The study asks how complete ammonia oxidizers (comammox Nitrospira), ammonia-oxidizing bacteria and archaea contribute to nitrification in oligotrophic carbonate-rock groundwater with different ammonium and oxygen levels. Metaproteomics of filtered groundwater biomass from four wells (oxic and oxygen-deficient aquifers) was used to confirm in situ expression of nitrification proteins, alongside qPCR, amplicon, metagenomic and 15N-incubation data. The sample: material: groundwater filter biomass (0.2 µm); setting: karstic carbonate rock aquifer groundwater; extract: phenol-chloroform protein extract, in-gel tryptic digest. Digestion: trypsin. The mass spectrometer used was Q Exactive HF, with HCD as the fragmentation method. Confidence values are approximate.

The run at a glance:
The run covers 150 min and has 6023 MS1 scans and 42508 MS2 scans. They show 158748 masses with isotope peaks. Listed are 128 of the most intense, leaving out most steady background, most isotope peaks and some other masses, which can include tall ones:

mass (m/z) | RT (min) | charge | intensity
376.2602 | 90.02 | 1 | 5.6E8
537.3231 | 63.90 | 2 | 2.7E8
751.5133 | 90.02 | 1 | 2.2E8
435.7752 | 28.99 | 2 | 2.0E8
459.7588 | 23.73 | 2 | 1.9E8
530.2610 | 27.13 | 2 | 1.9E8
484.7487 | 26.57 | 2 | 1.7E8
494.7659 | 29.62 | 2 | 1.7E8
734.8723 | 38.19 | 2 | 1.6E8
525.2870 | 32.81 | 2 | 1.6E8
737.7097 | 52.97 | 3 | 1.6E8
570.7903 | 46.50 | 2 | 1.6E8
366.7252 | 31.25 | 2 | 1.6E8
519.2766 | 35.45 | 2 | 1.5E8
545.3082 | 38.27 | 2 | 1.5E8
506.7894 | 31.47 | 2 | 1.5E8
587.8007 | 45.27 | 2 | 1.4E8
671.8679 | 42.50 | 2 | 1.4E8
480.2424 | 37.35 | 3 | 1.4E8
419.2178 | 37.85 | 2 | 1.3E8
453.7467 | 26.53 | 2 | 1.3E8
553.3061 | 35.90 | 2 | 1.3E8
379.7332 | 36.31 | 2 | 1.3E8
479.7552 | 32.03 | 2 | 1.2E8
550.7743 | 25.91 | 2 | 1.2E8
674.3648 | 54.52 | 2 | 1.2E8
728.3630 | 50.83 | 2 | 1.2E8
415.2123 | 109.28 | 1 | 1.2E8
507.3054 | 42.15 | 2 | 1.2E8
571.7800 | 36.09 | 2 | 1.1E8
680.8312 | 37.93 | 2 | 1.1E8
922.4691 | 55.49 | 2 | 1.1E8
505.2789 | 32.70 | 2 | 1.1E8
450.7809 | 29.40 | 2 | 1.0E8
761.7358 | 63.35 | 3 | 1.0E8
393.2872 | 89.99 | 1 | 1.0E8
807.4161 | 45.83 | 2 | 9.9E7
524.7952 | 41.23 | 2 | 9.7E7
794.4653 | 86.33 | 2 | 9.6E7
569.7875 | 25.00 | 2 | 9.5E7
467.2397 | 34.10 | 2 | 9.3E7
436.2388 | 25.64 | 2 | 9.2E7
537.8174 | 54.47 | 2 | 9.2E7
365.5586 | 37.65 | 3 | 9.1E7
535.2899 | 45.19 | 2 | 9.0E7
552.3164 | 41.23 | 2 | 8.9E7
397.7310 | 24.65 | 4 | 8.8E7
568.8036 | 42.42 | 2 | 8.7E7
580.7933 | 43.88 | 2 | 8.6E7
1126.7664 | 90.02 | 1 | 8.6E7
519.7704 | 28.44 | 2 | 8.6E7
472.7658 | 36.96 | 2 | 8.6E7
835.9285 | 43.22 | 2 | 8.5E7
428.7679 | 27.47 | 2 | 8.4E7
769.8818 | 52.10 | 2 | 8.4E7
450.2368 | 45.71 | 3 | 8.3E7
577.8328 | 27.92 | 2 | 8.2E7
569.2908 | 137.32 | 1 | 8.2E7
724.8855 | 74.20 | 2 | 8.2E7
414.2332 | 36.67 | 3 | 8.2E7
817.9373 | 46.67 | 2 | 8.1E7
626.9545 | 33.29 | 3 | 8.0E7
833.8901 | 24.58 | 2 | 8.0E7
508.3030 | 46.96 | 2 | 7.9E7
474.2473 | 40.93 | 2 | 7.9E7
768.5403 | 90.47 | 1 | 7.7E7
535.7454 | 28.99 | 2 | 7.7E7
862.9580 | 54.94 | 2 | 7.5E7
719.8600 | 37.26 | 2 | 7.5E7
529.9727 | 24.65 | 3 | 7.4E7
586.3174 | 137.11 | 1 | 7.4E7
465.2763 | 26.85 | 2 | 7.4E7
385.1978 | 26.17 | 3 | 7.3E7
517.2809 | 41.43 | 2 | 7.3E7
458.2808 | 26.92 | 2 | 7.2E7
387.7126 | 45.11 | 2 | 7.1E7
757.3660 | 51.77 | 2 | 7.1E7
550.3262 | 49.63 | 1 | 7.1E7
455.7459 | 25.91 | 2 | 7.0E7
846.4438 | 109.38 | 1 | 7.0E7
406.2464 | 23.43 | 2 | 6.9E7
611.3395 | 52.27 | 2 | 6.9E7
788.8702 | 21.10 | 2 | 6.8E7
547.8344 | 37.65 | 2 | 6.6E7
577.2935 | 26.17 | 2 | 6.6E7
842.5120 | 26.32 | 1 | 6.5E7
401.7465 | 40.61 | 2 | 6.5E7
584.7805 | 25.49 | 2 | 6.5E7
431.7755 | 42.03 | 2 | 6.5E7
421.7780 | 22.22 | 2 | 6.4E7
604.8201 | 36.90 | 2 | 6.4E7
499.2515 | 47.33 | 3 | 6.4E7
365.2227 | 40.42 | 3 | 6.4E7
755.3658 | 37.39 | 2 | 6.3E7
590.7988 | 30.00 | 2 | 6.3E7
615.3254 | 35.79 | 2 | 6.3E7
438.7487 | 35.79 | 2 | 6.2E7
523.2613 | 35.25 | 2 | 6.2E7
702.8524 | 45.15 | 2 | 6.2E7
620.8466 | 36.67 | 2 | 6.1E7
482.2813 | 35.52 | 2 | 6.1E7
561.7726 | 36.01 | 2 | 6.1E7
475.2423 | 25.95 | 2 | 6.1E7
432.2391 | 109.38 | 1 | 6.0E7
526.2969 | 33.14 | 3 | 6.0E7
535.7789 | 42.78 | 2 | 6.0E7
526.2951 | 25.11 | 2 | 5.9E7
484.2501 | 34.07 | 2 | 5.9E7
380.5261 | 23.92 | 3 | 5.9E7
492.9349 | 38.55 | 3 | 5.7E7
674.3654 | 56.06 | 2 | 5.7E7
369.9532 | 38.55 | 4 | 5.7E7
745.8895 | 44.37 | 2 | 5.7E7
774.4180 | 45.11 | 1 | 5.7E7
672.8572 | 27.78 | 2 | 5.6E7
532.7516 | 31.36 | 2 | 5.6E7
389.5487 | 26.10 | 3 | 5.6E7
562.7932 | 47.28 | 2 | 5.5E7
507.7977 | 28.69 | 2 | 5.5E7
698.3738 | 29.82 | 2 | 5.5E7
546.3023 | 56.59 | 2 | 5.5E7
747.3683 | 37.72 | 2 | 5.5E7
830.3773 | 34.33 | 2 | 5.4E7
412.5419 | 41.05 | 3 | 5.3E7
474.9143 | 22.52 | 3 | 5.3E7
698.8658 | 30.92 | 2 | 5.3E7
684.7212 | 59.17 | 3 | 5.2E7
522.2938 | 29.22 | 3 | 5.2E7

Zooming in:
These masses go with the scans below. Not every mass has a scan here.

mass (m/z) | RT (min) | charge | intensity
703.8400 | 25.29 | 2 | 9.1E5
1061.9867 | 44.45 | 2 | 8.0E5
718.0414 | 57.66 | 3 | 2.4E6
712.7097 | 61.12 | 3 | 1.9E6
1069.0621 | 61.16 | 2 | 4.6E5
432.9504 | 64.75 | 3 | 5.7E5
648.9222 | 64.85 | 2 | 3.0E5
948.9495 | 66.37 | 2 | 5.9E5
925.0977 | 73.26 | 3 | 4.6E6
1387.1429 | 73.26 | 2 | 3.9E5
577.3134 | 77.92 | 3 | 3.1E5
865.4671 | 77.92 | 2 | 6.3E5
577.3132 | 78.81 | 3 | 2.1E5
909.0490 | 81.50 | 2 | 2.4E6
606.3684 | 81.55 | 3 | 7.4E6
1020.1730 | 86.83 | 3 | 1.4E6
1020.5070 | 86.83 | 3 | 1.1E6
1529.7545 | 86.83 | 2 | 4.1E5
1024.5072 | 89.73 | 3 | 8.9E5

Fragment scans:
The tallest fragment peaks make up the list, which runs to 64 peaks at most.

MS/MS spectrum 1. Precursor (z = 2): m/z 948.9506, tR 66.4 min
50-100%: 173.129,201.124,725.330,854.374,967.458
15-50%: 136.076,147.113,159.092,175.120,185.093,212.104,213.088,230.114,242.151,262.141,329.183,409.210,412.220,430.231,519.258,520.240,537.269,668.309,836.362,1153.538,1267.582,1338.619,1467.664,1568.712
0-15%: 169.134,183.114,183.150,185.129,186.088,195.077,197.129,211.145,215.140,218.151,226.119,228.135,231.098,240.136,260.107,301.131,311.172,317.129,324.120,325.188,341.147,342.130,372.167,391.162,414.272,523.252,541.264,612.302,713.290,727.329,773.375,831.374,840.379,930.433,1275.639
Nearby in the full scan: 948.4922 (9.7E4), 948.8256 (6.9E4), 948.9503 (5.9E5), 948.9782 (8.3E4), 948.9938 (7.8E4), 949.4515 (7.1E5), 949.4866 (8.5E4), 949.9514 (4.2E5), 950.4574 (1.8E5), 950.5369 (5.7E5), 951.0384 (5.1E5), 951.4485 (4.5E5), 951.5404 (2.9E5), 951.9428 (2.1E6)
Assignments:
m/z 147.113: y1
m/z 262.141: y2
m/z 409.210: y3
m/z 537.269: y4
m/z 668.309: y5
m/z 725.330: y6
m/z 854.374: y7
m/z 967.458: y8
m/z 1153.538: y9
m/z 1267.582: y10
m/z 1338.619: y11
m/z 1467.664: y12
m/z 1568.712: y13
m/z 201.124: b2
m/z 329.183: b3
m/z 430.231: b4
m/z 930.433: b8
m/z 519.258: y4-H2O
m/z 520.240: y4-NH3
m/z 836.362: y7-H2O
m/z 840.379: y14-NH3^2
m/z 183.114: b2-H2O
m/z 311.172: b3-H2O
m/z 412.220: b4-H2O
m/z 541.264: b5-H2O
m/z 612.302: b6-H2O
m/z 727.329: b7-NH3
m/z 173.129: a2
m/z 186.088: internal AN
m/z 212.104: internal QT-H2O
m/z 213.088: internal TE-H2O
m/z 230.114: internal QT
m/z 231.098: internal TE
m/z 242.151: internal LQ
m/z 260.107: internal MQ
m/z 301.131: internal NW
m/z 317.129: internal GMQ
m/z 372.167: internal ANW
m/z 391.162: internal QFD
m/z 159.092: Imm-W
Match: SLQTEANWIEGMQFDK, confident

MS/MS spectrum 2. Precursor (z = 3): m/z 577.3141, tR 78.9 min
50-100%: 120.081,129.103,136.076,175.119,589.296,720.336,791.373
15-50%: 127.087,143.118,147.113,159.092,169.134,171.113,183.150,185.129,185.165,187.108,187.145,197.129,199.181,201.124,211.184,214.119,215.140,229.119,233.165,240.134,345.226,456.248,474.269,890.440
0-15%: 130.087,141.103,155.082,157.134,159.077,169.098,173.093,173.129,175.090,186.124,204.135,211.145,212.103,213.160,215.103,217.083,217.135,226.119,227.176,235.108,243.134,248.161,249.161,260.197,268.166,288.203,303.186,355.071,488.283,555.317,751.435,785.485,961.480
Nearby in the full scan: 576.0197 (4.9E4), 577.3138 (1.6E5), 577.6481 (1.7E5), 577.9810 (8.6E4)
Assignments:
m/z 175.119: y1
m/z 288.203: y2
m/z 345.226: y3
m/z 474.269: y4
m/z 589.296: y5
m/z 720.336: y6
m/z 791.373: y7
m/z 890.440: y8
m/z 961.480: y9
m/z 214.119: b2
m/z 555.317: b5
m/z 751.435: b7-H2O
m/z 186.124: a2
m/z 456.248: internal NVEL
Match: VNVELLTAVAMDEGLR, confident

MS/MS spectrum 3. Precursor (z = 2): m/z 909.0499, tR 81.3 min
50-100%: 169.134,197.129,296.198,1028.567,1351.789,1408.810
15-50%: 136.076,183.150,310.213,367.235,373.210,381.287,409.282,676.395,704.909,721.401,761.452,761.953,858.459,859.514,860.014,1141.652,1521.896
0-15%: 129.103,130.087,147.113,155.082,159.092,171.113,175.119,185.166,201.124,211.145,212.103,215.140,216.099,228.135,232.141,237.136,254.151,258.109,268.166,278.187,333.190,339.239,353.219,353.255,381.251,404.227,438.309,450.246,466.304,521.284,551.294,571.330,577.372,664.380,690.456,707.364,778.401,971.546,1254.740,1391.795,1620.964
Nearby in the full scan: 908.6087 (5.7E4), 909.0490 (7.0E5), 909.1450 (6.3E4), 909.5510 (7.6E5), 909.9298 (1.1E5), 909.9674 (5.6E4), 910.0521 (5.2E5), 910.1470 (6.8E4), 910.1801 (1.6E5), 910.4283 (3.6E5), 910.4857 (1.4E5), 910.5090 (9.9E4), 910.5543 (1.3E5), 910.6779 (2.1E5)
Assignments:
m/z 175.119: y1
m/z 232.141: y2
m/z 333.190: y3
m/z 404.227: y4
m/z 551.294: y5
m/z 664.380: y6
m/z 721.401: y7
m/z 858.459: y8
m/z 971.546: y9
m/z 1028.567: y10
m/z 1141.652: y11
m/z 571.330: y11^2
m/z 1254.740: y12
m/z 1351.789: y13
m/z 676.395: y13^2
m/z 1408.810: y14
m/z 704.909: y14^2
m/z 1521.896: y15
m/z 761.452: y15^2
m/z 1620.964: y16
m/z 859.514: y17^2
m/z 197.129: b2
m/z 296.198: b3
m/z 409.282: b4
m/z 466.304: b5
m/z 1391.795: y14-NH3
m/z 278.187: b3-H2O
m/z 169.134: a2
m/z 381.287: a4
m/z 438.309: a5
m/z 155.082: internal GP
m/z 171.113: internal IG
m/z 183.150: internal PI-CO
m/z 211.145: internal PI
m/z 268.166: internal IGP
m/z 310.213: internal PVI
m/z 367.235: internal PVIG
m/z 381.251: internal IGPI
m/z 577.372: internal PVIGPI
m/z 761.953: y15^2 isotope
m/z 860.014: y17^2 isotope
Match: VPVIGPILGLHGLFATGR, confident

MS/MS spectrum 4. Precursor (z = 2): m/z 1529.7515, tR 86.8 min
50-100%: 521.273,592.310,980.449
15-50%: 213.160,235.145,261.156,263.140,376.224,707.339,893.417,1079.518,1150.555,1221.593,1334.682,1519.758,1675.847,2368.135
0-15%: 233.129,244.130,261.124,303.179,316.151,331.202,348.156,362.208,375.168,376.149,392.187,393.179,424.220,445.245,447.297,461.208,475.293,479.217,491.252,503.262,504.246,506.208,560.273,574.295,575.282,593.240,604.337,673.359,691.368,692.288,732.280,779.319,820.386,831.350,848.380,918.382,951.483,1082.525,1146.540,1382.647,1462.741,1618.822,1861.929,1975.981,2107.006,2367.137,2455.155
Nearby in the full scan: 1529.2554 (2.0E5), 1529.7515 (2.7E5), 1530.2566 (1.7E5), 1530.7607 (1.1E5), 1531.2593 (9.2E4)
Assignments:
m/z 261.156: y2
m/z 424.220: y3
m/z 521.273: y4
m/z 592.310: y5
m/z 707.339: y6
m/z 893.417: y7
m/z 980.449: y8
m/z 1079.518: y9
m/z 1150.555: y10
m/z 1221.593: y11
m/z 1334.682: y12
m/z 1462.741: y13
m/z 1519.758: y14
m/z 1618.822: y15
m/z 1675.847: y16
m/z 1861.929: y17
m/z 1975.981: y18
m/z 213.160: b2
m/z 1082.525: b9
m/z 1382.647: b11
m/z 244.130: y2-NH3
m/z 503.262: y4-H2O
m/z 504.246: y4-NH3
m/z 575.282: y5-NH3
m/z 233.129: internal PY-CO
m/z 261.124: internal PY
m/z 316.151: internal VES
m/z 348.156: internal SPY
m/z 375.168: internal PYN
Match: LVFVESPYM[+15.9949]NWGVGQLAAVSWDAPYNK selected as M+1, likely / LVFVESP[+15.9949]YMNWGVGQLAAVSWDAPYNK selected as M+1, unlikely

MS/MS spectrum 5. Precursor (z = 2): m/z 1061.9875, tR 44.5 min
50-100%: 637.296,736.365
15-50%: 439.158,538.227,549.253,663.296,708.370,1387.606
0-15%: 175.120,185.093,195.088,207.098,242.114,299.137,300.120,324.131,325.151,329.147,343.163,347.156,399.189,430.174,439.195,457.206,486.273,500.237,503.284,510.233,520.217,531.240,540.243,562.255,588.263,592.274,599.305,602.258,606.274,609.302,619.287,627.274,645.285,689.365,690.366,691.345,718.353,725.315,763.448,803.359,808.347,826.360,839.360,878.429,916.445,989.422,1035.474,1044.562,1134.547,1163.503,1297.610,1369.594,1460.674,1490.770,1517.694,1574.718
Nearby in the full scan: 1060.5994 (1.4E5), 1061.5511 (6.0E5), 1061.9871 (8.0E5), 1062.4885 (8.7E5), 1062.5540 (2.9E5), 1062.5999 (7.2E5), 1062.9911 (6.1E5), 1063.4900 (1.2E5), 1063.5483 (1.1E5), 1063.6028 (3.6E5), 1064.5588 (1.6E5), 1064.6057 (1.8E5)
Assignments:
m/z 207.098: y2
m/z 549.253: y6
m/z 606.274: y7
m/z 663.296: y8
m/z 826.360: y9
m/z 989.422: y10
m/z 1387.606: y14
m/z 195.088: b2
m/z 324.131: b3
m/z 439.158: b4
m/z 538.227: b5
m/z 637.296: b6
m/z 736.365: b7
m/z 1035.474: b10
m/z 1134.547: b11
m/z 1297.610: b12
m/z 1460.674: b13
m/z 1517.694: b14
m/z 1574.718: b15
m/z 347.156: y4-H2O
m/z 531.240: y6-H2O
m/z 588.263: y7-H2O
m/z 645.285: y8-H2O
m/z 808.347: y9-H2O
m/z 1369.594: y14-H2O
m/z 520.217: b5-H2O
m/z 619.287: b6-H2O
m/z 718.353: b7-H2O
m/z 510.233: a5
m/z 609.302: a6
m/z 708.370: a7
m/z 185.093: internal PS
m/z 242.114: internal GPS
m/z 299.137: internal GGPS
m/z 300.120: internal PSD
m/z 343.163: internal PSGT
m/z 399.189: internal VPSD
m/z 562.255: internal PSDVY
m/z 725.315: internal PSDVYY
Match: HGEDVVVPSDVYYGGPSGTTS, confident

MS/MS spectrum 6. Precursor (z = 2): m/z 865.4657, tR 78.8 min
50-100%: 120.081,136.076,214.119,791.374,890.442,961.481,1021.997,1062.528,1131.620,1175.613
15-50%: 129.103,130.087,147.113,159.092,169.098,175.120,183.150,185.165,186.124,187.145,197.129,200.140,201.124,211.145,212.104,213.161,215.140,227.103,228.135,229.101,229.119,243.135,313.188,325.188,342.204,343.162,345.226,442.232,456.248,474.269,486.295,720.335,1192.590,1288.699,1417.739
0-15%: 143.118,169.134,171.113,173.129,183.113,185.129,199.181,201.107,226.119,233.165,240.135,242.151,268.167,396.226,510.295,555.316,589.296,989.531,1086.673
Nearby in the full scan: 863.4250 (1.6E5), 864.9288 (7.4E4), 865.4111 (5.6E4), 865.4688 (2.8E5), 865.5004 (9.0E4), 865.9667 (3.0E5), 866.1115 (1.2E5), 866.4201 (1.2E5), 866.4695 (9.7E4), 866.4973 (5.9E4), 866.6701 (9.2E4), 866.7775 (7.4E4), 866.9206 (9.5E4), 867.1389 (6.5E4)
The same neutral mass as scan 2, in a different charge state and at about the same time. Shared peaks include that scan's y1, y3, y4, y5, y6, y7, y8 and y9.
Assignments:
m/z 175.120: y1
m/z 345.226: y3
m/z 474.269: y4
m/z 589.296: y5
m/z 720.335: y6
m/z 791.374: y7
m/z 890.442: y8
m/z 961.481: y9
m/z 1062.528: y10
m/z 1175.613: y11
m/z 1288.699: y12
m/z 1417.739: y13
m/z 214.119: b2
m/z 313.188: b3
m/z 442.232: b4
m/z 555.316: b5
m/z 186.124: a2
m/z 143.118: internal AV-CO
m/z 171.113: internal AV
m/z 187.145: internal LT-CO
m/z 197.129: internal LT-H2O
m/z 201.124: internal VE-CO
m/z 215.140: internal LT
m/z 229.119: internal VE
m/z 242.151: internal AVA
m/z 243.135: internal EL
m/z 342.204: internal VEL
m/z 343.162: internal NVE
m/z 456.248: internal NVEL
Match: VNVELLTAVAMDEGLR, confident

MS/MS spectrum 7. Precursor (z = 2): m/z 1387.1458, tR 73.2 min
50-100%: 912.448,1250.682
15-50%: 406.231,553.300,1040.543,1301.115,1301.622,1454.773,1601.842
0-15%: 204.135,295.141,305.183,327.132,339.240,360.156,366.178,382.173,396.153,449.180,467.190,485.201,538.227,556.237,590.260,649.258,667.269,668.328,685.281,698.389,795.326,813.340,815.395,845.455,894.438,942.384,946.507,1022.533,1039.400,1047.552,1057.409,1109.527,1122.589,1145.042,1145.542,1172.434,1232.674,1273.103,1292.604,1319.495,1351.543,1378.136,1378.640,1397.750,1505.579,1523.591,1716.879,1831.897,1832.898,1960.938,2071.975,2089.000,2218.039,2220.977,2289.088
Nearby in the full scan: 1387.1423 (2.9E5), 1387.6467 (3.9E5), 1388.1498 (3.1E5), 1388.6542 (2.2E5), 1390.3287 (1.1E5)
Assignments:
m/z 204.135: y2
m/z 305.183: y3
m/z 406.231: y4
m/z 553.300: y5
m/z 668.328: y6
m/z 815.395: y7
m/z 912.448: y8
m/z 1040.543: y9
m/z 1250.682: y11
m/z 1397.750: y12
m/z 1454.773: y13
m/z 1601.842: y14
m/z 1716.879: y15
m/z 1831.897: y16
m/z 1960.938: y17
m/z 2089.000: y18
m/z 2218.039: y19
m/z 1109.527: y19^2
m/z 2289.088: y20
m/z 1145.042: y20^2
m/z 1301.115: y24^2
m/z 327.132: b4
m/z 485.201: b6
m/z 556.237: b7
m/z 685.281: b8
m/z 813.340: b9
m/z 942.384: b10
m/z 1057.409: b11
m/z 1172.434: b12
m/z 1319.495: b13
m/z 1523.591: b15
m/z 2220.977: b21
m/z 894.438: y8-H2O
m/z 1022.533: y9-H2O
m/z 1232.674: y11-H2O
m/z 2071.975: y18-NH3
m/z 1292.604: y24-NH3^2
m/z 396.153: b5-H2O
m/z 467.190: b6-H2O
m/z 538.227: b7-H2O
m/z 667.269: b8-H2O
m/z 795.326: b9-H2O
m/z 1039.400: b11-H2O
m/z 1505.579: b15-H2O
m/z 1378.136: parent-H2O^2
m/z 339.240: internal PIK
m/z 360.156: internal PFD
m/z 698.389: internal PIKPFD
m/z 1145.542: y20^2 isotope
m/z 1301.622: y24^2 isotope
m/z 1378.640: parent-H2O^2 isotope
m/z 1832.898: y16 isotope
Match: GDGPSAAEQEDDFGFPIKPFDFTTGK, confident

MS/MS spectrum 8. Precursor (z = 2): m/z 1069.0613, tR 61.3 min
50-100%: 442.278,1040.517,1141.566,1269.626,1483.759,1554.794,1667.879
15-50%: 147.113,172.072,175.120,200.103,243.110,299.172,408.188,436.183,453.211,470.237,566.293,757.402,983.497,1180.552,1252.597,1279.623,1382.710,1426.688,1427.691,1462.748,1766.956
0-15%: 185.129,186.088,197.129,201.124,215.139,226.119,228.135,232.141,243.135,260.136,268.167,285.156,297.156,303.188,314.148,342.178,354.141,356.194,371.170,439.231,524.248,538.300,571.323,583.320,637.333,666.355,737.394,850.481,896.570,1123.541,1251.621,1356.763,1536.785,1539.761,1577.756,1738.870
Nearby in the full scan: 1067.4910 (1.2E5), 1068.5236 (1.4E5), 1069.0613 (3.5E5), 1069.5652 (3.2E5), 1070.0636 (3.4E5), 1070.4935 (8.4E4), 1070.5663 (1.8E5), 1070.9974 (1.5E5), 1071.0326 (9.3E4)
Assignments:
m/z 147.113: y1
m/z 1123.541: y10
m/z 1180.552: y11
m/z 1279.623: y12
m/z 1426.688: y13
m/z 1738.870: y16
m/z 185.129: b2
m/z 299.172: b4
m/z 1427.691: y13 isotope
Match: LAGGVAQIFVGAATESEMKEK selected as M+1, probable

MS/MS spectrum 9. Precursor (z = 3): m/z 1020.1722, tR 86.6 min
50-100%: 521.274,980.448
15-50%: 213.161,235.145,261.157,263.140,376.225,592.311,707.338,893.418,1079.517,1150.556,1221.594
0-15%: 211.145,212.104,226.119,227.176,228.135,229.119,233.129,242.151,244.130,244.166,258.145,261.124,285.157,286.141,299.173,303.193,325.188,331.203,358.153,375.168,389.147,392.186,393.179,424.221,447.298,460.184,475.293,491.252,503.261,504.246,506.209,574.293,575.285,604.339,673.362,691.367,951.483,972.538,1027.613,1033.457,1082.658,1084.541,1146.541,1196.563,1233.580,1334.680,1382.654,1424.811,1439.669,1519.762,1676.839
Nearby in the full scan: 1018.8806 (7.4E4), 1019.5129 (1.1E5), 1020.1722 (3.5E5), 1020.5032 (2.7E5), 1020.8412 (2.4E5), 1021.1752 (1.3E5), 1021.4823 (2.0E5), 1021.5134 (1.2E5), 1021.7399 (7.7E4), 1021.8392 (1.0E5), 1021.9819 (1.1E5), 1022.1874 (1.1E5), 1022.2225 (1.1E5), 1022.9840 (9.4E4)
Assignments:
m/z 261.157: y2
m/z 424.221: y3
m/z 521.274: y4
m/z 592.311: y5
m/z 707.338: y6
m/z 893.418: y7
m/z 980.448: y8
m/z 1079.517: y9
m/z 1150.556: y10
m/z 1221.594: y11
m/z 1334.680: y12
m/z 1519.762: y14
m/z 213.161: b2
m/z 1196.563: b10
m/z 1382.654: b11
m/z 1439.669: b12
m/z 244.130: y2-NH3
m/z 503.261: y4-H2O
m/z 504.246: y4-NH3
m/z 575.285: y5-NH3
m/z 229.119: internal VE
m/z 233.129: internal PY-CO
m/z 242.151: internal QL
m/z 258.145: internal AVS
m/z 261.124: internal PY
m/z 285.157: internal VGQ
m/z 299.173: internal GQL
m/z 358.153: internal NWG
m/z 375.168: internal PYN
m/z 389.147: internal SWD
m/z 460.184: internal SWDA
Match: LVFVESPYM[+15.9949]NWGVGQLAAVSWDAPYNK selected as M+1, probable

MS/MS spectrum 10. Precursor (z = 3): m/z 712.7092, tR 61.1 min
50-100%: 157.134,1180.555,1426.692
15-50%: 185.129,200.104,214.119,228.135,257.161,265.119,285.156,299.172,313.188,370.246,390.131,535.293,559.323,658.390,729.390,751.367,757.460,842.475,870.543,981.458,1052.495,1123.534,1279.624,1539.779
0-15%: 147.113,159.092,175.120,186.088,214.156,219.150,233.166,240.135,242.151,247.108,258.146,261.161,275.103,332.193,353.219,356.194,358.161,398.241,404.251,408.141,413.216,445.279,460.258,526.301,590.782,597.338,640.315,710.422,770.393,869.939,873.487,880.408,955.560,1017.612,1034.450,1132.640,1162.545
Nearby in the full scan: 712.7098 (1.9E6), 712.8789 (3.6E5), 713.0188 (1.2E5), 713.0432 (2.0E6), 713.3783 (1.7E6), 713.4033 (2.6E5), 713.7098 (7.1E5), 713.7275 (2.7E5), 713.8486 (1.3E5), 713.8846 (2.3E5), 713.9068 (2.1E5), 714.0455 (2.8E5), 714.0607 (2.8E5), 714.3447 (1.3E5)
Assignments:
m/z 147.113: y1
m/z 404.251: y3
m/z 535.293: y4
m/z 751.367: y6
m/z 880.408: y7
m/z 981.458: y8
m/z 1052.495: y9
m/z 1123.534: y10
m/z 1180.555: y11
m/z 590.782: y11^2
m/z 1279.624: y12
m/z 640.315: y12^2
m/z 1426.692: y13
m/z 1539.779: y14
m/z 770.393: y14^2
m/z 869.939: y16^2
m/z 185.129: b2
m/z 242.151: b3
m/z 299.172: b4
m/z 398.241: b5
m/z 597.338: b7
m/z 710.422: b8
m/z 258.146: y2-H2O
m/z 1162.545: y11-H2O
m/z 157.134: a2
m/z 214.156: a3
m/z 370.246: a5
m/z 186.088: internal AGG
m/z 200.104: internal AQ
m/z 214.119: internal GGV
m/z 228.135: internal GVA
m/z 233.166: internal IF-CO
m/z 261.161: internal IF
m/z 285.156: internal AGGV
m/z 313.188: internal AQI
m/z 356.194: internal GVAQ
m/z 460.258: internal AQIF
Match: LAGGVAQIFVGAATESEMKEK, confident

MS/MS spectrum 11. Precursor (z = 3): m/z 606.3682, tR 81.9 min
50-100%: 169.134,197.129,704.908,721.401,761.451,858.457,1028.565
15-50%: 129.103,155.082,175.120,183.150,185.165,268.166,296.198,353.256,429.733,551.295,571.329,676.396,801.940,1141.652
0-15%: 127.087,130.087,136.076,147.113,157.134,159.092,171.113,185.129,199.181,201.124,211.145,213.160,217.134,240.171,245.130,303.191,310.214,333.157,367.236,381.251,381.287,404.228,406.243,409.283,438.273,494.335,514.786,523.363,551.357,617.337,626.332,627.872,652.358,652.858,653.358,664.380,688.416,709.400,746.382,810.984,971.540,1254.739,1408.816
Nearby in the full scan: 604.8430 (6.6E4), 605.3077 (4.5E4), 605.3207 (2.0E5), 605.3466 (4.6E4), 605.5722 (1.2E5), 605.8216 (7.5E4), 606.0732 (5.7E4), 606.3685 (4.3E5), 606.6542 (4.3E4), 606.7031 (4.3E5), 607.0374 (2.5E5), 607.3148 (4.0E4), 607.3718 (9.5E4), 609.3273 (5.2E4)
The same neutral mass as scan 3, at another charge. The peaks in common include that scan's y10, y11, y11^2, y12, y13^2, y14, y14^2 and y15^2.
Assignments:
m/z 175.120: y1
m/z 404.228: y4
m/z 551.295: y5
m/z 664.380: y6
m/z 721.401: y7
m/z 858.457: y8
m/z 429.733: y8^2
m/z 971.540: y9
m/z 1028.565: y10
m/z 514.786: y10^2
m/z 1141.652: y11
m/z 571.329: y11^2
m/z 1254.739: y12
m/z 627.872: y12^2
m/z 676.396: y13^2
m/z 1408.816: y14
m/z 704.908: y14^2
m/z 761.451: y15^2
m/z 810.984: y16^2
m/z 197.129: b2
m/z 296.198: b3
m/z 409.283: b4
m/z 169.134: a2
m/z 381.287: a4
m/z 127.087: internal GP-CO
m/z 155.082: internal GP
m/z 171.113: internal IG
m/z 183.150: internal PI-CO
m/z 185.165: internal VI-CO
m/z 211.145: internal PI
m/z 213.160: internal VI
m/z 268.166: internal IGP
m/z 310.214: internal PVI
m/z 367.236: internal PVIG
m/z 381.251: internal IGPI
m/z 494.335: internal PILGL
Match: VPVIGPILGLHGLFATGR, confident

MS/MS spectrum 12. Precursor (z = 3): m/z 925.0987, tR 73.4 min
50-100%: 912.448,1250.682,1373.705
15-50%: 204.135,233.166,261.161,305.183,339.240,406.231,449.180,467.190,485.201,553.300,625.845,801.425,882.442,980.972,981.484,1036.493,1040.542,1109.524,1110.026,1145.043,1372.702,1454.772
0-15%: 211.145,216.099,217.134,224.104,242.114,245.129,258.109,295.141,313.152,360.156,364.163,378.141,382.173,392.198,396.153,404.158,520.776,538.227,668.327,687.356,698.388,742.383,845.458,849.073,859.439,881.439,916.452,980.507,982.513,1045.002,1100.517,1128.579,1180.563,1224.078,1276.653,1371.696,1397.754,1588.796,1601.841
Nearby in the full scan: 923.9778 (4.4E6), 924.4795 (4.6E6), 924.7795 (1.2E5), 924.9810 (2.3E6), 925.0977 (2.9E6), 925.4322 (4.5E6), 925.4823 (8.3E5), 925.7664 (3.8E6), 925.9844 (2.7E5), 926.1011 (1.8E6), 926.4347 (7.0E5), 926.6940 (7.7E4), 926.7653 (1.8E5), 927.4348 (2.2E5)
The same neutral mass as scan 7, at another charge and at about the same time. Shared peaks include scan 7's y8, y9, y11, y12, y13, y14, y19^2 and y20^2.
Assignments:
m/z 204.135: y2
m/z 305.183: y3
m/z 406.231: y4
m/z 553.300: y5
m/z 668.327: y6
m/z 912.448: y8
m/z 1040.542: y9
m/z 520.776: y9^2
m/z 1250.682: y11
m/z 625.845: y11^2
m/z 1397.754: y12
m/z 1454.772: y13
m/z 1601.841: y14
m/z 801.425: y14^2
m/z 916.452: y16^2
m/z 980.972: y17^2
m/z 1045.002: y18^2
m/z 1109.524: y19^2
m/z 1145.043: y20^2
m/z 1180.563: y21^2
m/z 1224.078: y22^2
m/z 485.201: b6
m/z 1036.493: y18-NH3^2
m/z 1100.517: y19-H2O^2
m/z 396.153: b5-H2O
m/z 467.190: b6-H2O
m/z 538.227: b7-H2O
m/z 211.145: internal PI
m/z 217.134: internal FP-CO
m/z 224.104: internal GPS-H2O
m/z 242.114: internal GPS
m/z 245.129: internal FP
m/z 258.109: internal EQ
m/z 313.152: internal GPSA
m/z 339.240: internal PIK
m/z 360.156: internal PFD
m/z 698.388: internal PIKPFD
m/z 1110.026: y19^2 isotope
Match: GDGPSAAEQEDDFGFPIKPFDFTTGK, confident

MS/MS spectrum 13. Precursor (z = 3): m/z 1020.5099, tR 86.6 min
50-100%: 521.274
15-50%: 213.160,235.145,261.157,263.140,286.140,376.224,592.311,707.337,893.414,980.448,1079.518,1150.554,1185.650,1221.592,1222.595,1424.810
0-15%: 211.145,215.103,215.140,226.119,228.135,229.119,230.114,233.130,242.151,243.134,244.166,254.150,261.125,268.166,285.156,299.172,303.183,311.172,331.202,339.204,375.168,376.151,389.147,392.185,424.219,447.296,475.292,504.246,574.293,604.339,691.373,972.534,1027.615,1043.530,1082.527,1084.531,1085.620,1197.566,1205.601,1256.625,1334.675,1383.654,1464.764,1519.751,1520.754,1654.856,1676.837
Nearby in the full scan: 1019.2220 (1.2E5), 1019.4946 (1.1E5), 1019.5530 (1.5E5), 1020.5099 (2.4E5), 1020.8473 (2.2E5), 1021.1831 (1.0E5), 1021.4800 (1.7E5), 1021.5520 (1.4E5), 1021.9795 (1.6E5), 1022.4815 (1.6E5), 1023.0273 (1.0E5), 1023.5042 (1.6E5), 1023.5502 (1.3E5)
Assignments:
m/z 261.157: y2
m/z 424.219: y3
m/z 521.274: y4
m/z 592.311: y5
m/z 707.337: y6
m/z 893.414: y7
m/z 980.448: y8
m/z 1079.518: y9
m/z 1150.554: y10
m/z 1221.592: y11
m/z 1334.675: y12
m/z 1519.751: y14
m/z 213.160: b2
m/z 1082.527: b9
m/z 504.246: y4-NH3
m/z 229.119: internal VE
m/z 233.130: internal PY-CO
m/z 242.151: internal QL
m/z 261.125: internal PY
m/z 285.156: internal VGQ
m/z 299.172: internal GQL
m/z 375.168: internal PYN
m/z 389.147: internal SWD
m/z 1222.595: y11 isotope
m/z 1520.754: y14 isotope
Match: LVFVESPYM[+15.9949]NWGVGQLAAVSWDAPYNK selected as M+2, probable / LVFVESPYM[+15.9949]N[+0.9840]WGVGQLAAVSWDAPYNK selected as M+1, unlikely

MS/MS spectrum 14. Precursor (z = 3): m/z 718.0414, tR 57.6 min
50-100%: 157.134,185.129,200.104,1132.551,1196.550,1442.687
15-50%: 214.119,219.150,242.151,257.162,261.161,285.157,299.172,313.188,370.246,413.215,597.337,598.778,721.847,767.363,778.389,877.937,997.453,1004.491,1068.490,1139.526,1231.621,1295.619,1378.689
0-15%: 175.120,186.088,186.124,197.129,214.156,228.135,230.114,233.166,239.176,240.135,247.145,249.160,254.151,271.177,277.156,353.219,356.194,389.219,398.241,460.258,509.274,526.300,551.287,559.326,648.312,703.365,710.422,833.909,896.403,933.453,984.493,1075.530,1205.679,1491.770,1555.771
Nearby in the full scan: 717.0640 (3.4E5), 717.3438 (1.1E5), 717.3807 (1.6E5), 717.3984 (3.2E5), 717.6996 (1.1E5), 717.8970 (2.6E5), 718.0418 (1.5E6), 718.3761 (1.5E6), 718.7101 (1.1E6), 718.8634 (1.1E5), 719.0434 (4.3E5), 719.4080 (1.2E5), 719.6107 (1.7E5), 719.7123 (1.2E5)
Against scan 10, this peptide measures about 16.00 Da heavier. Shared peaks include scan 10's b2, b3, b4, b5, b7 and b8. Moved by the same mass: scan 10's y4 to 551.287, y6 to 767.363, y7 to 896.403, y8 to 997.453, y9 to 1068.490.
Assignments:
m/z 551.287: y4
m/z 767.363: y6
m/z 896.403: y7
m/z 997.453: y8
m/z 1068.490: y9
m/z 1139.526: y10
m/z 1196.550: y11
m/z 598.778: y11^2
m/z 1295.619: y12
m/z 648.312: y12^2
m/z 1442.687: y13
m/z 721.847: y13^2
m/z 1555.771: y14
m/z 778.389: y14^2
m/z 877.937: y16^2
m/z 984.493: y19^2
m/z 185.129: b2
m/z 242.151: b3
m/z 299.172: b4
m/z 398.241: b5
m/z 597.337: b7
m/z 710.422: b8
m/z 703.365: y6-CH4SO
m/z 933.453: y8-CH4SO
m/z 1004.491: y9-CH4SO
m/z 1075.530: y10-CH4SO
m/z 1132.551: y11-CH4SO
m/z 1231.621: y12-CH4SO
m/z 1378.689: y13-CH4SO
m/z 1491.770: y14-CH4SO
m/z 833.909: y15-NH3^2
m/z 157.134: a2
m/z 214.156: a3
m/z 271.177: a4
m/z 370.246: a5
m/z 186.088: internal AGG
m/z 200.104: internal AQ
m/z 214.119: internal GGV
m/z 219.150: internal FV-CO
m/z 228.135: internal GVA
m/z 233.166: internal IF-CO
m/z 247.145: internal FV
m/z 261.161: internal IF
m/z 285.157: internal AGGV
m/z 313.188: internal AQI
m/z 356.194: internal GVAQ
m/z 389.219: internal QIF
m/z 460.258: internal AQIF
Match: LAGGVAQIFVGAATESEM[+15.9949]KEK, confident

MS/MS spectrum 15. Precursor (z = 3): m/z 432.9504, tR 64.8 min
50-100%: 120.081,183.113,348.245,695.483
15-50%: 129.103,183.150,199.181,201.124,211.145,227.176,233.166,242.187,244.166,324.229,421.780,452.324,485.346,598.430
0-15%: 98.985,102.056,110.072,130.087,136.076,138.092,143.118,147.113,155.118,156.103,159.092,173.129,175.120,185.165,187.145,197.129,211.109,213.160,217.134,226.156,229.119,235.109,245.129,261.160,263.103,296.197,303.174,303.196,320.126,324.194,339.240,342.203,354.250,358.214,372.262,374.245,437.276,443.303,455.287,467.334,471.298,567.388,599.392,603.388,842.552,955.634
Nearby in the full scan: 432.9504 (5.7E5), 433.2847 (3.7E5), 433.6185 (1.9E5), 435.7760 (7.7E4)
Assignments:
m/z 147.113: y1
m/z 244.166: y2
m/z 372.262: y3
m/z 485.346: y4
m/z 598.430: y5
m/z 695.483: y6
m/z 348.245: y6^2
m/z 842.552: y7
m/z 421.780: y7^2
m/z 955.634: y8
m/z 229.119: b2
m/z 342.203: b3
m/z 455.287: b4
m/z 129.103: y1-H2O
m/z 130.087: y1-NH3
m/z 226.156: y2-H2O
m/z 354.250: y3-H2O
m/z 467.334: y4-H2O
m/z 211.109: b2-H2O
m/z 324.194: b3-H2O
m/z 437.276: b4-H2O
m/z 102.056: a1
m/z 201.124: a2
m/z 183.150: internal PL-CO
m/z 185.165: internal VI-CO
m/z 199.181: internal IL-CO
m/z 211.145: internal PL
m/z 213.160: internal VI
m/z 217.134: internal FP-CO
m/z 227.176: internal IL
m/z 233.166: internal LF-CO
m/z 242.187: internal LK
m/z 245.129: internal FP
m/z 261.160: internal LF
m/z 324.229: internal PLL
m/z 339.240: internal LKP
m/z 358.214: internal LFP
m/z 374.245: internal ILF
m/z 452.324: internal PLLK
m/z 471.298: internal ILFP
m/z 120.081: Imm-F
Match: EVILFPLLKPK, confident

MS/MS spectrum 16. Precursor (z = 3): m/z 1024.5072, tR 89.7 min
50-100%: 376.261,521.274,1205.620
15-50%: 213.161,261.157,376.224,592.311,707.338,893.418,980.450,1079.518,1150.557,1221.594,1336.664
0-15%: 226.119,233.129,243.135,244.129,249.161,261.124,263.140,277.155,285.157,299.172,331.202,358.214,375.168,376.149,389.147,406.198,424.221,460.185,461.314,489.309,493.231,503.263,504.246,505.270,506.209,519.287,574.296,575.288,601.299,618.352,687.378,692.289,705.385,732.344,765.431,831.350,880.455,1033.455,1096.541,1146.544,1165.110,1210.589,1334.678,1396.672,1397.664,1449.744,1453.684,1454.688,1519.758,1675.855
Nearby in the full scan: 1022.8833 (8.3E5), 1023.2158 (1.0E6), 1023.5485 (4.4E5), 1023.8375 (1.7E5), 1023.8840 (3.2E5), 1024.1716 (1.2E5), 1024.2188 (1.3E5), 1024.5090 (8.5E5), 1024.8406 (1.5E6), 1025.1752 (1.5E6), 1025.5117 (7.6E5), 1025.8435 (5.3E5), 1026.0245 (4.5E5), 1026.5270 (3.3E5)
Assignments:
m/z 261.157: y2
m/z 424.221: y3
m/z 521.274: y4
m/z 592.311: y5
m/z 707.338: y6
m/z 893.418: y7
m/z 980.450: y8
m/z 1079.518: y9
m/z 1150.557: y10
m/z 1221.594: y11
m/z 1334.678: y12
m/z 1519.758: y14
m/z 1675.855: y16
m/z 213.161: b2
m/z 1096.541: b9
m/z 1210.589: b10
m/z 1396.672: b11
m/z 1453.684: b12
m/z 244.129: y2-NH3
m/z 503.263: y4-H2O
m/z 504.246: y4-NH3
m/z 575.288: y5-NH3
m/z 233.129: internal PY-CO
m/z 243.135: internal VE[+14.0157]
m/z 261.124: internal PY
m/z 285.157: internal VGQ
m/z 299.172: internal GQL
m/z 375.168: internal PYN
m/z 389.147: internal SWD
m/z 460.185: internal SWDA
m/z 1397.664: b11 isotope
m/z 1454.688: b12 isotope
Match: LVFVE[+14.0157]SPYM[+15.9949]NWGVGQLAAVSWDAPYNK, likely

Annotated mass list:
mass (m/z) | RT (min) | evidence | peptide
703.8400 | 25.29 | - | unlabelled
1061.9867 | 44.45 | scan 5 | HGEDVVVPSDVYYGGPSGTTS
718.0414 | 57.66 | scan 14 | LAGGVAQIFVGAATESEM[+15.9949]KEK
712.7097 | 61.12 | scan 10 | LAGGVAQIFVGAATESEMKEK
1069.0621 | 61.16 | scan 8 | LAGGVAQIFVGAATESEMKEK selected as M+1
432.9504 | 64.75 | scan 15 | EVILFPLLKPK
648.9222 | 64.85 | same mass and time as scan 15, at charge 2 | EVILFPLLKPK
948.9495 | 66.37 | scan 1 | SLQTEANWIEGMQFDK
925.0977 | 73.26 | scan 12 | GDGPSAAEQEDDFGFPIKPFDFTTGK
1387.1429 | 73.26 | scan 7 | GDGPSAAEQEDDFGFPIKPFDFTTGK
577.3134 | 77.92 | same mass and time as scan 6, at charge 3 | VNVELLTAVAMDEGLR
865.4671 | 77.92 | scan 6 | VNVELLTAVAMDEGLR
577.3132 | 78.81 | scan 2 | VNVELLTAVAMDEGLR
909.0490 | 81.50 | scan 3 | VPVIGPILGLHGLFATGR
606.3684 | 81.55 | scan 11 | VPVIGPILGLHGLFATGR
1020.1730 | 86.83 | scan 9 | LVFVESPYM[+15.9949]NWGVGQLAAVSWDAPYNK selected as M+1
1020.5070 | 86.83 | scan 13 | LVFVESPYM[+15.9949]NWGVGQLAAVSWDAPYNK selected as M+2
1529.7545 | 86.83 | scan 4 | LVFVESPYM[+15.9949]NWGVGQLAAVSWDAPYNK selected as M+1 (site uncertain)
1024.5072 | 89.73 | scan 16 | LVFVE[+14.0157]SPYM[+15.9949]NWGVGQLAAVSWDAPYNK (uncertain)